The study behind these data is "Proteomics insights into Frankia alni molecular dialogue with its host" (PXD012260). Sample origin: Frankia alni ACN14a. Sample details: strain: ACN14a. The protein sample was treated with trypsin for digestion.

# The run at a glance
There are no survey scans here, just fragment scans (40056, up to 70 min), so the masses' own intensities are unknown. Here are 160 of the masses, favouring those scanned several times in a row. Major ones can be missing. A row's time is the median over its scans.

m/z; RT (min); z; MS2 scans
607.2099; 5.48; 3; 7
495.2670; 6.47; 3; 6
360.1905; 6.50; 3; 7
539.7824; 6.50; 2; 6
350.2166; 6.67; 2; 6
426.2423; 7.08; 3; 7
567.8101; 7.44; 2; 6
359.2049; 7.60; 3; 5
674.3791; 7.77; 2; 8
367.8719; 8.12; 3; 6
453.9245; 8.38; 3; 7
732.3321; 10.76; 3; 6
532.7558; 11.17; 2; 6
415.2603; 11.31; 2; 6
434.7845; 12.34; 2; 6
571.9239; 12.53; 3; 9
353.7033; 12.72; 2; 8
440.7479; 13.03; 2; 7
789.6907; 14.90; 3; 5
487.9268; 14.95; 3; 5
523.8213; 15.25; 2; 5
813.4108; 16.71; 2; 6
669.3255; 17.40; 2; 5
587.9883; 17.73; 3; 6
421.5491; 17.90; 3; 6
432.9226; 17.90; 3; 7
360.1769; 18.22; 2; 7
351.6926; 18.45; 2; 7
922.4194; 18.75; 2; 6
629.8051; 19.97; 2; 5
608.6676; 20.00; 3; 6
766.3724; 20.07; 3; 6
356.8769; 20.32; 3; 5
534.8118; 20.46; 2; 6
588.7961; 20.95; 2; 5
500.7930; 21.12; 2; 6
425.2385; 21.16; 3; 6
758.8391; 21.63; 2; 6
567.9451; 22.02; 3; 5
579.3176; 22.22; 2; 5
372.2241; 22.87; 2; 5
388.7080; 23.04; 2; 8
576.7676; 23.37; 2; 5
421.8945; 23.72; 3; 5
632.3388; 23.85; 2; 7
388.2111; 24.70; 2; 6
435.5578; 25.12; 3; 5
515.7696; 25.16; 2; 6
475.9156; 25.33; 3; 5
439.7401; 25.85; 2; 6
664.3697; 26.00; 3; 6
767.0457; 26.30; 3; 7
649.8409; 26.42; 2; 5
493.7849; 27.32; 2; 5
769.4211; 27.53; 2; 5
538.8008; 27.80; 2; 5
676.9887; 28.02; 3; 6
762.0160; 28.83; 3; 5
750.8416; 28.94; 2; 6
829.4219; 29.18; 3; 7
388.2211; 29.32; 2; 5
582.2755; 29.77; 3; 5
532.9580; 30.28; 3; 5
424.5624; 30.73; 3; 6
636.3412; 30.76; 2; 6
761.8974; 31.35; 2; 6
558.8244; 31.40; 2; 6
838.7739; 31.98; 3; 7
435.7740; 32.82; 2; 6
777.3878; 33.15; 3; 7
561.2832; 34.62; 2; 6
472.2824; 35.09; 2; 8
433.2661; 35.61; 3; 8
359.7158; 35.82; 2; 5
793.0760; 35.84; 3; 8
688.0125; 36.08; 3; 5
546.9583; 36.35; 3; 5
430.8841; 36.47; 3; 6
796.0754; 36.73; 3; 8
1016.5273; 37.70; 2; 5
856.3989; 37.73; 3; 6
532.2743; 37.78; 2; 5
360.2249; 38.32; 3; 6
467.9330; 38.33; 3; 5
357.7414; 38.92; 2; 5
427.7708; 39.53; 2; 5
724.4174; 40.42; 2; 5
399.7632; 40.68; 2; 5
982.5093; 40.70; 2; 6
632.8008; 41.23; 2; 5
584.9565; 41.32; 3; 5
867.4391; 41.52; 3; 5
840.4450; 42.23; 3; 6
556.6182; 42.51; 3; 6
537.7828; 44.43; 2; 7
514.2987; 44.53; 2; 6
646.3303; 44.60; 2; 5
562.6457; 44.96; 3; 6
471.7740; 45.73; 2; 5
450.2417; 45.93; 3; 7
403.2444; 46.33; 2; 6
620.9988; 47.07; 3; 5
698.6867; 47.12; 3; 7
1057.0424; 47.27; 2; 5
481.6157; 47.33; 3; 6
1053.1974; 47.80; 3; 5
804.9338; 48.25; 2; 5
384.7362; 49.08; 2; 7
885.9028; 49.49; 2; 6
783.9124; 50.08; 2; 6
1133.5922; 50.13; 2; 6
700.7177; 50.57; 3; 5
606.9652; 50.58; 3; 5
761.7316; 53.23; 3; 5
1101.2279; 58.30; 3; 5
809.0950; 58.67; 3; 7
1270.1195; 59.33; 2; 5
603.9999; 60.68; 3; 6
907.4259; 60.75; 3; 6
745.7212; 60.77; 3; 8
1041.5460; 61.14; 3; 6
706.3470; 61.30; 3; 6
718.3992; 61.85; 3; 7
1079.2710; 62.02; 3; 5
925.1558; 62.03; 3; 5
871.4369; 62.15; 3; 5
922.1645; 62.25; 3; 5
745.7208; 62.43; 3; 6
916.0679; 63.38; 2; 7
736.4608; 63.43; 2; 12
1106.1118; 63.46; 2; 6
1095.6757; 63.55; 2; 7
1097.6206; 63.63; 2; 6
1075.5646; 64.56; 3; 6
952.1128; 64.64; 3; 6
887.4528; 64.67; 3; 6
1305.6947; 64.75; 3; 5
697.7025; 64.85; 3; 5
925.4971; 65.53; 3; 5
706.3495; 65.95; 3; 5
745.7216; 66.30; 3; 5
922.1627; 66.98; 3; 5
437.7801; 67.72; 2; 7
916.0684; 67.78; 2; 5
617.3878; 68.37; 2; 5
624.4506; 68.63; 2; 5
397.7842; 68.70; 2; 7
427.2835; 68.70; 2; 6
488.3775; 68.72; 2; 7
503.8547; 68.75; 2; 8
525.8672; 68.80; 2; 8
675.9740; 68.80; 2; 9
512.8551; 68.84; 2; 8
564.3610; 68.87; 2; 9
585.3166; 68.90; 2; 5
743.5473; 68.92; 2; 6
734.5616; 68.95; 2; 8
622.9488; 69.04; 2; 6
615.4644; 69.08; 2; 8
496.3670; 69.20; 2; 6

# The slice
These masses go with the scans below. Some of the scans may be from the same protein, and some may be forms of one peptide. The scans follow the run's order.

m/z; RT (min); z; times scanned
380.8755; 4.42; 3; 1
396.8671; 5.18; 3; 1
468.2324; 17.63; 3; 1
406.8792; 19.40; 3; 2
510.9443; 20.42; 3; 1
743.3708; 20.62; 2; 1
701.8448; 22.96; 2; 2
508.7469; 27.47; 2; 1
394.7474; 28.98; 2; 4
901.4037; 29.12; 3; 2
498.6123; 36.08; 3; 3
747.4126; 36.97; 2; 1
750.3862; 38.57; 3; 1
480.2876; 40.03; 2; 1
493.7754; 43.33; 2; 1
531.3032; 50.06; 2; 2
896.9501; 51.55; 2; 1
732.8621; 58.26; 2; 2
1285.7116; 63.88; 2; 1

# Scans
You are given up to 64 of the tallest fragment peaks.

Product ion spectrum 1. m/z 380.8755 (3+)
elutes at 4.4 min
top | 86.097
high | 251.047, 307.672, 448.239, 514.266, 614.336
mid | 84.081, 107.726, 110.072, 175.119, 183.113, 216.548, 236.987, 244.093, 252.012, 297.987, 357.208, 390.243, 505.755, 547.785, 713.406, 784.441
Call: LNEAVSHSKR
Estimated probability: 0.99
Competing matches: -
Fragment assignments: 175.119: y1 | 390.243: y3 | 614.336: y5 | 307.672: y5²⁺ | 713.406: y6 | 357.208: y6²⁺ | 784.441: y7 | 514.266: y9²⁺ | 448.239: y8-H2O²⁺ | 505.755: y9-NH3²⁺ | 244.093: int NE | 84.081: imm(K-NH3) | 86.097: imm(L/I) | 110.072: imm(H)

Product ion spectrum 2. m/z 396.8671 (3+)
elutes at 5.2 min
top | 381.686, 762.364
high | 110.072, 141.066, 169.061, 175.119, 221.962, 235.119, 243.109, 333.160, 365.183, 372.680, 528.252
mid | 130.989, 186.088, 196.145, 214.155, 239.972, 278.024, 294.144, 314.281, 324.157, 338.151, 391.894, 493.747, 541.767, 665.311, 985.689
Call: ANQIPHSHER
Estimated probability: 0.99
Competing matches: -
Fragment assignments: 175.119: y1 | 528.252: y4 | 665.311: y5 | 333.160: y5²⁺ | 762.364: y6 | 381.686: y6²⁺ | 186.088: b2 | 324.157: y5-H2O²⁺ | 372.680: y6-H2O²⁺ | 493.747: y8-NH3²⁺ | 169.061: b2-NH3 | 235.119: int PH | 243.109: int NQ | 110.072: imm(H)

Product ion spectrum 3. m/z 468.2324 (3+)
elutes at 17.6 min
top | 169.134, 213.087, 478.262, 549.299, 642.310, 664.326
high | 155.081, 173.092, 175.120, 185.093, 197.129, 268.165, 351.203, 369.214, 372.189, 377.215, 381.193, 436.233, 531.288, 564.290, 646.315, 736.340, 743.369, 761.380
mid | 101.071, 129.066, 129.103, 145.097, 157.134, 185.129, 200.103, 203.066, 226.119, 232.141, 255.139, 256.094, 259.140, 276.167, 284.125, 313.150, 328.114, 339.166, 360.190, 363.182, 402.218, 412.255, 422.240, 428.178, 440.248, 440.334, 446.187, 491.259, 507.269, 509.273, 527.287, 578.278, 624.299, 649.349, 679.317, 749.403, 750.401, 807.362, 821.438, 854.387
Call: ALAGDVDTSTGPGNK
Estimated probability: 0.85
Competing matches: -
Fragment assignments: 761.380: y8 | 381.193: y8²⁺ | 185.129: b2 | 527.287: b6 | 642.310: b7 | 129.103: y1-H2O | 372.189: y8-H2O²⁺ | 509.273: b6-H2O | 624.299: b7-H2O | 157.134: a2

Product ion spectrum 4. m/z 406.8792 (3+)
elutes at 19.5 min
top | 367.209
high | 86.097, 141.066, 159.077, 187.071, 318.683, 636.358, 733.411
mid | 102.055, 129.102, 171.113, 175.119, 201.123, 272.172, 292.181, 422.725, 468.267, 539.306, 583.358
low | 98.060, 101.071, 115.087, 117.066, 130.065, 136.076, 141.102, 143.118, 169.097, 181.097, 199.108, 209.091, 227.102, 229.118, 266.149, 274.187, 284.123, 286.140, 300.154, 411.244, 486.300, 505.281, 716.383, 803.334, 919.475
Call: ADLGEPPAGHVR
Estimated probability: 0.99
Competing matches: -
Fragment assignments: 175.119: y1 | 274.187: y2 | 411.244: y3 | 468.267: y4 | 539.306: y5 | 636.358: y6 | 318.683: y6²⁺ | 733.411: y7 | 367.209: y7²⁺ | 919.475: y9 | 187.071: b2 | 300.154: b3 | 716.383: y7-NH3 | 422.725: y8-H2O²⁺ | 159.077: a2 | 141.102: int PA-CO | 143.118: int LG-CO | 169.097: int PA | 171.113: int LG | 199.108: int EP-CO | 201.123: int DL-CO | 209.091: int EP-H2O | 227.102: int EP | 229.118: int DL | 266.149: int PPA | 284.123: int GEP | 286.140: int DLG | 86.097: imm(L/I) | 102.055: imm(E)

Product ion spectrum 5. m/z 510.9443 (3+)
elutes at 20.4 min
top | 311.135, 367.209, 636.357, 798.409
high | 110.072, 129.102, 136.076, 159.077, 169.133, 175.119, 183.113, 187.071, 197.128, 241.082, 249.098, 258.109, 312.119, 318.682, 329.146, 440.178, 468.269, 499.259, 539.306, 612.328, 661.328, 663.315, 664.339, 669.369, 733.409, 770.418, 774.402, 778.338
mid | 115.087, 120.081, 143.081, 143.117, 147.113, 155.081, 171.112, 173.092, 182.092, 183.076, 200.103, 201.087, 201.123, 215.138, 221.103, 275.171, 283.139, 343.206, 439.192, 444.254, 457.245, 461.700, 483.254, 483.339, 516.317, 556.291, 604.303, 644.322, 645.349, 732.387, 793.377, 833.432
Relative to scan 4, the neutral mass is about 312.20 Da heavier. Recurring here: that scan's y1, y4, y5, y6, y6²⁺, y7 and y7²⁺. Moved by the same mass: scan 4's b2 to 499.259 (b5 here).
Call: GVRADLGEPPAGHVR
Estimated probability: 0.99
Competing matches: -
Fragment assignments: 175.119: y1 | 468.269: y4 | 539.306: y5 | 636.357: y6 | 318.682: y6²⁺ | 733.409: y7 | 367.209: y7²⁺ | 499.259: b5 | 669.369: b7 | 798.409: b8 | 129.102: a2 | 770.418: a8 | 110.072: imm(H)

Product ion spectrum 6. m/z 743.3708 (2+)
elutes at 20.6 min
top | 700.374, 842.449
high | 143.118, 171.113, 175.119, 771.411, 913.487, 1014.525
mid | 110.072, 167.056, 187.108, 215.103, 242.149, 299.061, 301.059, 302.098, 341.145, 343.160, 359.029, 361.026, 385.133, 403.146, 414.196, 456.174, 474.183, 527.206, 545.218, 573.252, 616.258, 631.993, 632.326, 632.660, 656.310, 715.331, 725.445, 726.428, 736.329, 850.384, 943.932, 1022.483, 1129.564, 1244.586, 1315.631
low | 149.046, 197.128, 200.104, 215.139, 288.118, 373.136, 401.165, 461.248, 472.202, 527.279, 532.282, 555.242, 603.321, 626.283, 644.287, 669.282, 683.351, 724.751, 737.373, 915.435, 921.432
Call: AVADDTAAAPAASGAAR
Estimated probability: 0.99
Competing matches: -
Fragment assignments: 175.119: y1 | 461.248: y5 | 532.282: y6 | 603.321: y7 | 700.374: y8 | 771.411: y9 | 842.449: y10 | 913.487: y11 | 1014.525: y12 | 1129.564: y13 | 1244.586: y14 | 1315.631: y15 | 171.113: b2 | 242.149: b3 | 472.202: b5 | 573.252: b6 | 644.287: b7 | 715.331: b8 | 683.351: y8-NH3 | 555.242: b6-H2O | 626.283: b7-H2O | 143.118: a2 | 200.104: int GAA | 288.118: int DTA | 302.098: int ADD | 401.165: int VADD | 403.146: int ADDT

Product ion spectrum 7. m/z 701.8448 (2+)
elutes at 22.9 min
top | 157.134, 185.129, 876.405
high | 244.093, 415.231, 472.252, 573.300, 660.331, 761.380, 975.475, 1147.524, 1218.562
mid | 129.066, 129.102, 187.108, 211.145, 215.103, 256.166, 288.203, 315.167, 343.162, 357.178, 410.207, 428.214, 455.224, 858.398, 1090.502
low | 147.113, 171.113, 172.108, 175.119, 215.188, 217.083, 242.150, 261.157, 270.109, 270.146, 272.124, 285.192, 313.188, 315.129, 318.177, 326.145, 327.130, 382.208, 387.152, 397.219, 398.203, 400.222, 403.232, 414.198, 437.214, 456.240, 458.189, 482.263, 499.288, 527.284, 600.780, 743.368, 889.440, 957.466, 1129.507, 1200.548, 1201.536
Same neutral mass as scan 3, in a different charge state, but 5 min later. The peaks in common include scan 3's b2, b6 and y8.
Call: ALAGDVDTSTGPGNK
Estimated probability: 0.99
Competing matches: -
Fragment assignments: 147.113: y1 | 261.157: y2 | 318.177: y3 | 415.231: y4 | 472.252: y5 | 573.300: y6 | 660.331: y7 | 761.380: y8 | 876.405: y9 | 975.475: y10 | 1090.502: y11 | 1147.524: y12 | 1218.562: y13 | 185.129: b2 | 256.166: b3 | 313.188: b4 | 428.214: b5 | 527.284: b6 | 129.102: y1-H2O | 397.219: y4-H2O | 398.203: y4-NH3 | 455.224: y5-NH3 | 858.398: y9-H2O | 957.466: y10-H2O | 1129.507: y12-H2O | 1200.548: y13-H2O | 1201.536: y13-NH3 | 600.780: y13-H2O²⁺ | 410.207: b5-H2O | 157.134: a2 | 285.192: a4 | 400.222: a5 | 499.288: a6 | 129.066: int AG | 187.108: int DV-CO | 215.103: int DV | 217.083: int DT | 242.150: int LAG | 244.093: int AGD | 272.124: int GDV | 326.145: int GPGN | 343.162: int AGDV | 357.178: int LAGD | 387.152: int GDVD

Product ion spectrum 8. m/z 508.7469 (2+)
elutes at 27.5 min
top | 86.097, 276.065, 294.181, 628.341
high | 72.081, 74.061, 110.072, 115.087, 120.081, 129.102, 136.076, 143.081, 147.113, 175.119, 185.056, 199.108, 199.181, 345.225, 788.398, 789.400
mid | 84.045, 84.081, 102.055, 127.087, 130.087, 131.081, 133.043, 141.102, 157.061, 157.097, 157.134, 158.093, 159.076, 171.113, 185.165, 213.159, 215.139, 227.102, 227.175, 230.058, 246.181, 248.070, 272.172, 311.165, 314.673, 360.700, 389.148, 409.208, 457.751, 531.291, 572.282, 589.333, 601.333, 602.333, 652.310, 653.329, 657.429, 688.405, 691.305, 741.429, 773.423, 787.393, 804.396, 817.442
Call: C(+57.02)DLPADAVR
Estimated probability: 0.99
Competing matches: -
Fragment assignments: 175.119: y1 | 345.225: y3 | 531.291: y5 | 628.341: y6 | 314.673: y6²⁺ | 741.429: y7 | 276.065: b2 | 389.148: b3 | 158.093: y1-NH3 | 133.043: a1 | 248.070: a2 | 72.081: imm(V) | 86.097: imm(L/I)

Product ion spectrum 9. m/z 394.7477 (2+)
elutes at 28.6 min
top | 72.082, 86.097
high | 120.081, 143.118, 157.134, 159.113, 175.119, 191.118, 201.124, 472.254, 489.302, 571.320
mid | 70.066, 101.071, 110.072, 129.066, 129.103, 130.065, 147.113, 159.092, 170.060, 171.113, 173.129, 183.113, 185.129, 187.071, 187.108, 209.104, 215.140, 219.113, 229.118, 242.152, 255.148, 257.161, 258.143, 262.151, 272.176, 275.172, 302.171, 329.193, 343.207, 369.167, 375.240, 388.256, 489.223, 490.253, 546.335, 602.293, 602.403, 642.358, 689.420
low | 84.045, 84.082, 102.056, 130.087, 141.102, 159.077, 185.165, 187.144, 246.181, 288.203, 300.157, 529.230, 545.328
Call: VSITLQK
Estimated probability: 0.99
Competing matches: -
Fragment assignments: 147.113: y1 | 275.172: y2 | 388.256: y3 | 489.302: y4 | 689.420: y6 | 187.108: b2 | 129.103: y1-H2O | 130.087: y1-NH3 | 257.161: y2-H2O | 258.143: y2-NH3 | 159.113: a2 | 302.171: int SIT | 72.082: imm(V) | 84.045: imm(Q-NH3) | 84.082: imm(K-NH3) | 86.097: imm(L/I) | 101.071: imm(Q)

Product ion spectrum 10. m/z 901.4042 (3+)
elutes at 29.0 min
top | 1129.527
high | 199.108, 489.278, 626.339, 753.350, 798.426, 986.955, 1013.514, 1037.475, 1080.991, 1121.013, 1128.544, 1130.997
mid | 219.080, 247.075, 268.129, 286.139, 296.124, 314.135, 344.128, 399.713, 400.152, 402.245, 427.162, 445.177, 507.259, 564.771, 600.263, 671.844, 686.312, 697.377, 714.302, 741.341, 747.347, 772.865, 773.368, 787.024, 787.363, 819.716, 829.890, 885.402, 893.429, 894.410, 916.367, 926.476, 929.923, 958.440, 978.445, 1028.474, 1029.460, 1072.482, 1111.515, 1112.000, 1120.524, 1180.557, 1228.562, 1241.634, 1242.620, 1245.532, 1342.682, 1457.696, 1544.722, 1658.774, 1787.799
Call: MDPTPSTGGAENSDTIDSQTAHSGGLR
Estimated probability: 0.99
Competing matches: -
Fragment assignments: 402.245: y4 | 489.278: y5 | 626.339: y6 | 697.377: y7 | 798.426: y8 | 399.713: y8²⁺ | 926.476: y9 | 1013.514: y10 | 507.259: y10²⁺ | 1128.544: y11 | 564.771: y11²⁺ | 1241.634: y12 | 1342.682: y13 | 671.844: y13²⁺ | 1457.696: y14 | 1544.722: y15 | 772.865: y15²⁺ | 1658.774: y16 | 829.890: y16²⁺ | 1787.799: y17 | 894.410: y17²⁺ | 929.923: y18²⁺ | 958.440: y19²⁺ | 986.955: y20²⁺ | 1037.475: y21²⁺ | 1080.991: y22²⁺ | 1129.527: y23²⁺ | 1228.562: y25²⁺ | 247.075: b2 | 344.128: b3 | 445.177: b4 | 1111.515: y11-NH3 | 885.402: y17-H2O²⁺ | 978.445: y20-NH3²⁺ | 1028.474: y21-H2O²⁺ | 1072.482: y22-NH3²⁺ | 1120.524: y23-H2O²⁺ | 1121.013: y23-NH3²⁺ | 427.162: b4-H2O | 219.080: a2 | 199.108: int PT | 268.129: int TPS-H2O | 286.139: int TPS | 296.124: int DPT-H2O | 314.135: int DPT | 773.368: y15²⁺ M+1

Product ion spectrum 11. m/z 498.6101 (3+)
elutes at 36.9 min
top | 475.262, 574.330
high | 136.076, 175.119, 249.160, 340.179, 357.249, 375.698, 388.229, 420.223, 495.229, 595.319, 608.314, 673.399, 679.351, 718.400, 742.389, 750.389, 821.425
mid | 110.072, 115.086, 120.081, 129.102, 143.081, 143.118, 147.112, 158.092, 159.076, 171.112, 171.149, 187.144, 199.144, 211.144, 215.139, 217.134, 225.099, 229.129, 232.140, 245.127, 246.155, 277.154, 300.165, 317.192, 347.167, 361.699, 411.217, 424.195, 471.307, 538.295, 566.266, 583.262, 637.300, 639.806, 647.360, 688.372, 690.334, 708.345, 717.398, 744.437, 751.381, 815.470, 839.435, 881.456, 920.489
Call: SHQAALAAAVVSAAAR
Estimated probability: 0.99
Competing matches: -
Fragment assignments: 175.119: y1 | 246.155: y2 | 317.192: y3 | 388.229: y4 | 475.262: y5 | 574.330: y6 | 673.399: y7 | 744.437: y8 | 815.470: y9 | 225.099: b2 | 424.195: b4 | 495.229: b5 | 608.314: b6 | 679.351: b7 | 340.179: b7²⁺ | 750.389: b8 | 375.698: b8²⁺ | 821.425: b9 | 411.217: b9²⁺ | 920.489: b10 | 158.092: y1-NH3 | 229.129: y2-NH3 | 300.165: y3-NH3 | 115.086: int AA-CO | 143.081: int AA | 143.118: int AV-CO | 159.076: int SA | 171.112: int AV | 171.149: int VV-CO | 199.144: int VV | 110.072: imm(H)

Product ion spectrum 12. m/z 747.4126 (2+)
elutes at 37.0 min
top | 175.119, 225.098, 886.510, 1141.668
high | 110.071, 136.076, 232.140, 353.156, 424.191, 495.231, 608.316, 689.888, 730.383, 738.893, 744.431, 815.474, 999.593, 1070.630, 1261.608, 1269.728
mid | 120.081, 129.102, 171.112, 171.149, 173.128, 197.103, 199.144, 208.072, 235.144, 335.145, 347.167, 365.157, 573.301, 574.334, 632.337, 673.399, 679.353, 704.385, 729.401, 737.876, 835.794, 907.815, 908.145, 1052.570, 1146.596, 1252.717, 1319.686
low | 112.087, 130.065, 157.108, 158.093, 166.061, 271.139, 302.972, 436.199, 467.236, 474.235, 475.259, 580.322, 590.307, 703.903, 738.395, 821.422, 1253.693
Same neutral mass as scan 11, at another charge and at about the same time. Shared peaks include scan 11's b7, b9, y1, y5, y6, y7, y8 and y9.
Call: SHQAALAAAVVSAAAR
Estimated probability: 0.99
Competing matches: -
Fragment assignments: 175.119: y1 | 475.259: y5 | 574.334: y6 | 673.399: y7 | 744.431: y8 | 815.474: y9 | 886.510: y10 | 999.593: y11 | 1070.630: y12 | 1141.668: y13 | 1269.728: y14 | 703.903: y15²⁺ | 225.098: b2 | 353.156: b3 | 424.191: b4 | 495.231: b5 | 608.316: b6 | 679.353: b7 | 821.422: b9 | 157.108: y1-H2O | 158.093: y1-NH3 | 335.145: b3-H2O | 590.307: b6-H2O | 197.103: a2 | 467.236: a5 | 580.322: a6 | 738.893: precursor-NH3²⁺ | 171.112: int AV | 171.149: int VV-CO | 199.144: int VV | 271.139: int QAA | 110.071: imm(H) | 112.087: imm(R-NH3)

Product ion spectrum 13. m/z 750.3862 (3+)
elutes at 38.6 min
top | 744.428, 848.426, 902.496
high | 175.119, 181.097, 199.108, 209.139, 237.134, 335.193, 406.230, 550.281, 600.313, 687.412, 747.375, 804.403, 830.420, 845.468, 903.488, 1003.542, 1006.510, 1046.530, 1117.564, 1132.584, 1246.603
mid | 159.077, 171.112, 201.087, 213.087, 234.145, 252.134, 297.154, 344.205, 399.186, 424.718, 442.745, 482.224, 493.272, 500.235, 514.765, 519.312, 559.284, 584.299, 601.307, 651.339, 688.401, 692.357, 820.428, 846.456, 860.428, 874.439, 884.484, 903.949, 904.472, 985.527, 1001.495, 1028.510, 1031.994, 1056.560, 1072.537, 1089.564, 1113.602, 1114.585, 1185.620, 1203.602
Call: unidentified

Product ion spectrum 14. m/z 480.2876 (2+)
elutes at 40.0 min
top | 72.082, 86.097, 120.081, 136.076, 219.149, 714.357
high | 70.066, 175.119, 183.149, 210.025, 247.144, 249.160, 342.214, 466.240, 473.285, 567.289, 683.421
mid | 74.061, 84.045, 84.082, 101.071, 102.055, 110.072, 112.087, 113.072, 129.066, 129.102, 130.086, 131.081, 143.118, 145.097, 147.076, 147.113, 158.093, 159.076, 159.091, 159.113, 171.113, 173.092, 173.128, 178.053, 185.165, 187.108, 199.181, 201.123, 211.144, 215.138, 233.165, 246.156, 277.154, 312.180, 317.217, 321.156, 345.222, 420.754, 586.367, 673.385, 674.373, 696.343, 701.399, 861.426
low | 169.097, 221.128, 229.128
Call: YLPLQAVR
Estimated probability: 0.99
Competing matches: -
Fragment assignments: 175.119: y1 | 345.222: y3 | 473.285: y4 | 586.367: y5 | 683.421: y6 | 342.214: y6²⁺ | 277.154: b2 | 158.093: y1-NH3 | 249.160: a2 | 143.118: int AV-CO | 171.113: int AV | 183.149: int LP-CO | 211.144: int LP | 70.066: imm(P) | 72.082: imm(V) | 84.045: imm(Q-NH3) | 86.097: imm(L/I) | 101.071: imm(Q) | 112.087: imm(R-NH3) | 136.076: imm(Y)
Probable co-eluting peptide: VFFTGAYR, charge 2, m/z 480.75; its peaks: 247.144: b2 | 466.240: y4 | 567.289: y5 | 714.357: y6 | 861.426: y7

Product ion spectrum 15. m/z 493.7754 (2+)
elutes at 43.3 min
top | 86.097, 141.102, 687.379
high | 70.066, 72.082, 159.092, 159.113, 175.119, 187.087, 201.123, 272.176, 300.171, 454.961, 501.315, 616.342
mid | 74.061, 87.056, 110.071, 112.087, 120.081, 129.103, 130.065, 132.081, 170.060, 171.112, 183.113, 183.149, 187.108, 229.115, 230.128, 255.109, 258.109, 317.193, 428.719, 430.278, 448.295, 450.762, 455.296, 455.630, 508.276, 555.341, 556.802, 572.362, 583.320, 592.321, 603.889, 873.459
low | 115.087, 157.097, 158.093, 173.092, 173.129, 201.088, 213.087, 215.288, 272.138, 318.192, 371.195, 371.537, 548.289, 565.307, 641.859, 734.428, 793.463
Call: LWADAIAAR
Estimated probability: 0.99
Competing matches: -
Fragment assignments: 175.119: y1 | 317.193: y3 | 430.278: y4 | 501.315: y5 | 616.342: y6 | 687.379: y7 | 873.459: y8 | 300.171: b2 | 158.093: y1-NH3 | 428.719: y8-NH3²⁺ | 272.176: a2 | 258.109: int ADA | 371.195: int ADAI | 86.097: imm(L/I) | 112.087: imm(R-NH3) | 159.092: imm(W)

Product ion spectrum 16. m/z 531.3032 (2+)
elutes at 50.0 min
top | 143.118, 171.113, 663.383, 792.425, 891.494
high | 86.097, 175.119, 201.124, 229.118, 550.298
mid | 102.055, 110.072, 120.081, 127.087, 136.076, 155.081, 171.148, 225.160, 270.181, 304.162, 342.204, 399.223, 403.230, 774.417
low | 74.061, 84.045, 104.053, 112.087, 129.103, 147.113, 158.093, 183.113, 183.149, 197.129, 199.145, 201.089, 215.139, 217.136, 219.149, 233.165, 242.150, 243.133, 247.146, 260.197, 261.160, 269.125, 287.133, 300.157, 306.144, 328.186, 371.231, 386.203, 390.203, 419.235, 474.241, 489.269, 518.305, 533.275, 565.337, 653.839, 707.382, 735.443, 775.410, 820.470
Call: AVVELFVER
Estimated probability: 0.99
Competing matches: -
Fragment assignments: 175.119: y1 | 304.162: y2 | 403.230: y3 | 550.298: y4 | 663.383: y5 | 792.425: y6 | 891.494: y7 | 171.113: b2 | 270.181: b3 | 399.223: b4 | 158.093: y1-NH3 | 287.133: y2-NH3 | 386.203: y3-NH3 | 533.275: y4-NH3 | 774.417: y6-H2O | 143.118: a2 | 371.231: a4 | 171.148: int VV-CO | 199.145: int VV | 201.124: int VE-CO | 215.139: int EL-CO | 219.149: int FV-CO | 229.118: int VE | 233.165: int LF-CO | 243.133: int EL | 247.146: int FV | 261.160: int LF | 328.186: int VVE | 342.204: int VEL | 390.203: int ELF | 489.269: int VELF | 84.045: imm(E-H2O) | 86.097: imm(L/I) | 102.055: imm(E) | 112.087: imm(R-NH3) | 120.081: imm(F)

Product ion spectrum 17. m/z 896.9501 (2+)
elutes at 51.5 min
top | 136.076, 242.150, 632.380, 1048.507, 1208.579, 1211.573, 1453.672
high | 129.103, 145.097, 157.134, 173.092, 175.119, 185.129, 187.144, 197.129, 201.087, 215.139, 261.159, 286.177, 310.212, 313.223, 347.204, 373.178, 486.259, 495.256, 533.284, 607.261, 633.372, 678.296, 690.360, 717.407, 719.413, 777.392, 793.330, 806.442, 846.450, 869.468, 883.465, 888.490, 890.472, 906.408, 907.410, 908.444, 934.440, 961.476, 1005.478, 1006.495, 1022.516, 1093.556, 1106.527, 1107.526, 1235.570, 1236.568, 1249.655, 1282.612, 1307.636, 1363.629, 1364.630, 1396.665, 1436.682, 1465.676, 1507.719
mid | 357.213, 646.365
Call: unidentified
A peptide near this m/z would explain some peaks: LTLTGAETVLDAGC(+57.02)GTGR, charge 2, m/z 896.46; its peaks: 175.119: y1 | 215.139: b2 | 607.261: y6 | 678.296: y7 | 793.330: y8 | 906.408: y9 | 1005.478: y10 | 1106.527: y11 | 1235.570: y12 | 1363.629: y14

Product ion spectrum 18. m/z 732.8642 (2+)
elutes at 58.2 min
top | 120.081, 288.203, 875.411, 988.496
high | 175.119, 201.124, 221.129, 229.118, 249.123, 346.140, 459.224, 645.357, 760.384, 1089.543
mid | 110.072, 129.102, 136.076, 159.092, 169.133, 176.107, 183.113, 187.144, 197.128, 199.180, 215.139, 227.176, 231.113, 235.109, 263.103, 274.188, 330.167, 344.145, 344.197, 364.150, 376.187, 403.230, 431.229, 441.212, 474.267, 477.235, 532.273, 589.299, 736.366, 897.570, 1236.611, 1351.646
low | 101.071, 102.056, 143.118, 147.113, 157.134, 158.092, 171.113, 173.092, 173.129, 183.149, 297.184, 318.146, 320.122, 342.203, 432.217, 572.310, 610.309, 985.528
Call: LDFTLDDIEDLR
Estimated probability: 0.99
Competing matches: -
Fragment assignments: 175.119: y1 | 288.203: y2 | 403.230: y3 | 532.273: y4 | 645.357: y5 | 760.384: y6 | 875.411: y7 | 988.496: y8 | 1089.543: y9 | 1236.611: y10 | 1351.646: y11 | 229.118: b2 | 376.187: b3 | 477.235: b4 | 158.092: y1-NH3 | 459.224: b4-H2O | 572.310: b5-H2O | 201.124: a2 | 187.144: int TL-CO | 197.128: int TL-H2O | 215.139: int TL | 221.129: int FT-CO | 231.113: int FT-H2O | 235.109: int DF-CO | 249.123: int FT | 263.103: int DF | 330.167: int TLD | 344.145: int LDD | 346.140: int DFT-H2O | 364.150: int DFT | 102.056: imm(E) | 120.081: imm(F)

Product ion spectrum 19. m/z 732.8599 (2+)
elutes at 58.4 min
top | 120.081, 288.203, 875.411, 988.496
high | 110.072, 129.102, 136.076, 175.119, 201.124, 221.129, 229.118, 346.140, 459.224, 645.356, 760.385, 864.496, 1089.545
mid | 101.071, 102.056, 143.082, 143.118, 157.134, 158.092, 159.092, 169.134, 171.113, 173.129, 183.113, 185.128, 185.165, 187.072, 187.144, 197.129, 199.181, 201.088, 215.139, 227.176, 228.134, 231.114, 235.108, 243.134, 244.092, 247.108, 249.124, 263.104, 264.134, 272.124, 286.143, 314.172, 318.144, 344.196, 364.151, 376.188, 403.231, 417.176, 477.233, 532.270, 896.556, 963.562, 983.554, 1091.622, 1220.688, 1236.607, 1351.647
The same precursor as scan 18 and at about the same time. Shared peaks include scan 18's y4, y5, y6, y7, y8, y9, y10 and y11.
Call: LDFTLDDIEDLR
Estimated probability: 0.90
Competing matches: -
Fragment assignments: 175.119: y1 | 288.203: y2 | 403.231: y3 | 532.270: y4 | 645.356: y5 | 760.385: y6 | 875.411: y7 | 988.496: y8 | 1089.545: y9 | 1236.607: y10 | 1351.647: y11 | 229.118: b2 | 376.188: b3 | 477.233: b4 | 158.092: y1-NH3 | 459.224: b4-H2O | 201.124: a2 | 187.144: int TL-CO | 197.129: int TL-H2O | 215.139: int TL | 221.129: int FT-CO | 231.114: int FT-H2O | 235.108: int DF-CO | 243.134: int IE | 249.124: int FT | 263.104: int DF | 346.140: int DFT-H2O | 364.151: int DFT | 102.056: imm(E) | 120.081: imm(F)

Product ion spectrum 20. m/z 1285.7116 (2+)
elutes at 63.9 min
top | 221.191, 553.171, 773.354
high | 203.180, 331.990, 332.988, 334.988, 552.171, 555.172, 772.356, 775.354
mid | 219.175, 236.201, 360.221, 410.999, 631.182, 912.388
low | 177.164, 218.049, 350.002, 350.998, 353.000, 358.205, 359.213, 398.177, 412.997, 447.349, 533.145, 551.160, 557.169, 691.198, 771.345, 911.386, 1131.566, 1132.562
Call: unknown

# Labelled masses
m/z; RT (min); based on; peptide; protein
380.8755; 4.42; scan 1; LNEAVSHSKR; TIR domain-containing protein (Q0RSJ2)
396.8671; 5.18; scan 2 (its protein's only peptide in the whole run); ANQIPHSHER; non-specific serine/threonine protein kinase (Q0RCL3) (rests on one peptide)
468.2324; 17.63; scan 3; ALAGDVDTSTGPGNK; rshA
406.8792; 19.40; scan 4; ADLGEPPAGHVR; rshA
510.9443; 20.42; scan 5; GVRADLGEPPAGHVR; rshA
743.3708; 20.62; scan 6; AVADDTAAAPAASGAAR; TIR domain-containing protein (Q0RSJ2)
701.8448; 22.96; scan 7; ALAGDVDTSTGPGNK; rshA
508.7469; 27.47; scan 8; C(+57.02)DLPADAVR; TIR domain-containing protein (Q0RSJ2)
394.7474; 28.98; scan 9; VSITLQK; rshA
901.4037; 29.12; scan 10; MDPTPSTGGAENSDTIDSQTAHSGGLR; rshA
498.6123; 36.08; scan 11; SHQAALAAAVVSAAAR; TetR-family transcriptional regulator (Q0RJV1)
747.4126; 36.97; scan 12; SHQAALAAAVVSAAAR; TetR-family transcriptional regulator (Q0RJV1)
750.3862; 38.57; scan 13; unknown; -
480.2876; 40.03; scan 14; YLPLQAVR; Siderophore biosynthetic enzyme (Q0RBY2)
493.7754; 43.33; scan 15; LWADAIAAR; TetR-family transcriptional regulator (Q0RJV1)
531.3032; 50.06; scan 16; AVVELFVER; TetR-family transcriptional regulator (Q0RJV1)
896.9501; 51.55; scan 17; unknown; -
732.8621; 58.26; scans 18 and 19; LDFTLDDIEDLR; rshA
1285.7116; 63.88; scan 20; unknown; -

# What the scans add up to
- Scans 1, 6 and 8: 3 peptides of TIR domain-containing protein (FRAAL0801, Q0RSJ2). These scans cover residues 187-195, 252-268 and 447-456 of its 553 residues.
- Scans 3, 4, 5, 7, 9, 10, 18 and 19: 6 peptides of Anti-sigma factor (Partial match) (rshA, Q0RD57). These scans cover residues 1-27, 55-66, 123-144 and 147-161 of its 178 residues.
- Scans 11, 12, 15 and 16: 3 peptides of TetR-family transcriptional regulator (FRAAL3566, Q0RJV1). These scans cover residues 34-42, 145-153 and 160-175 of its 226 residues.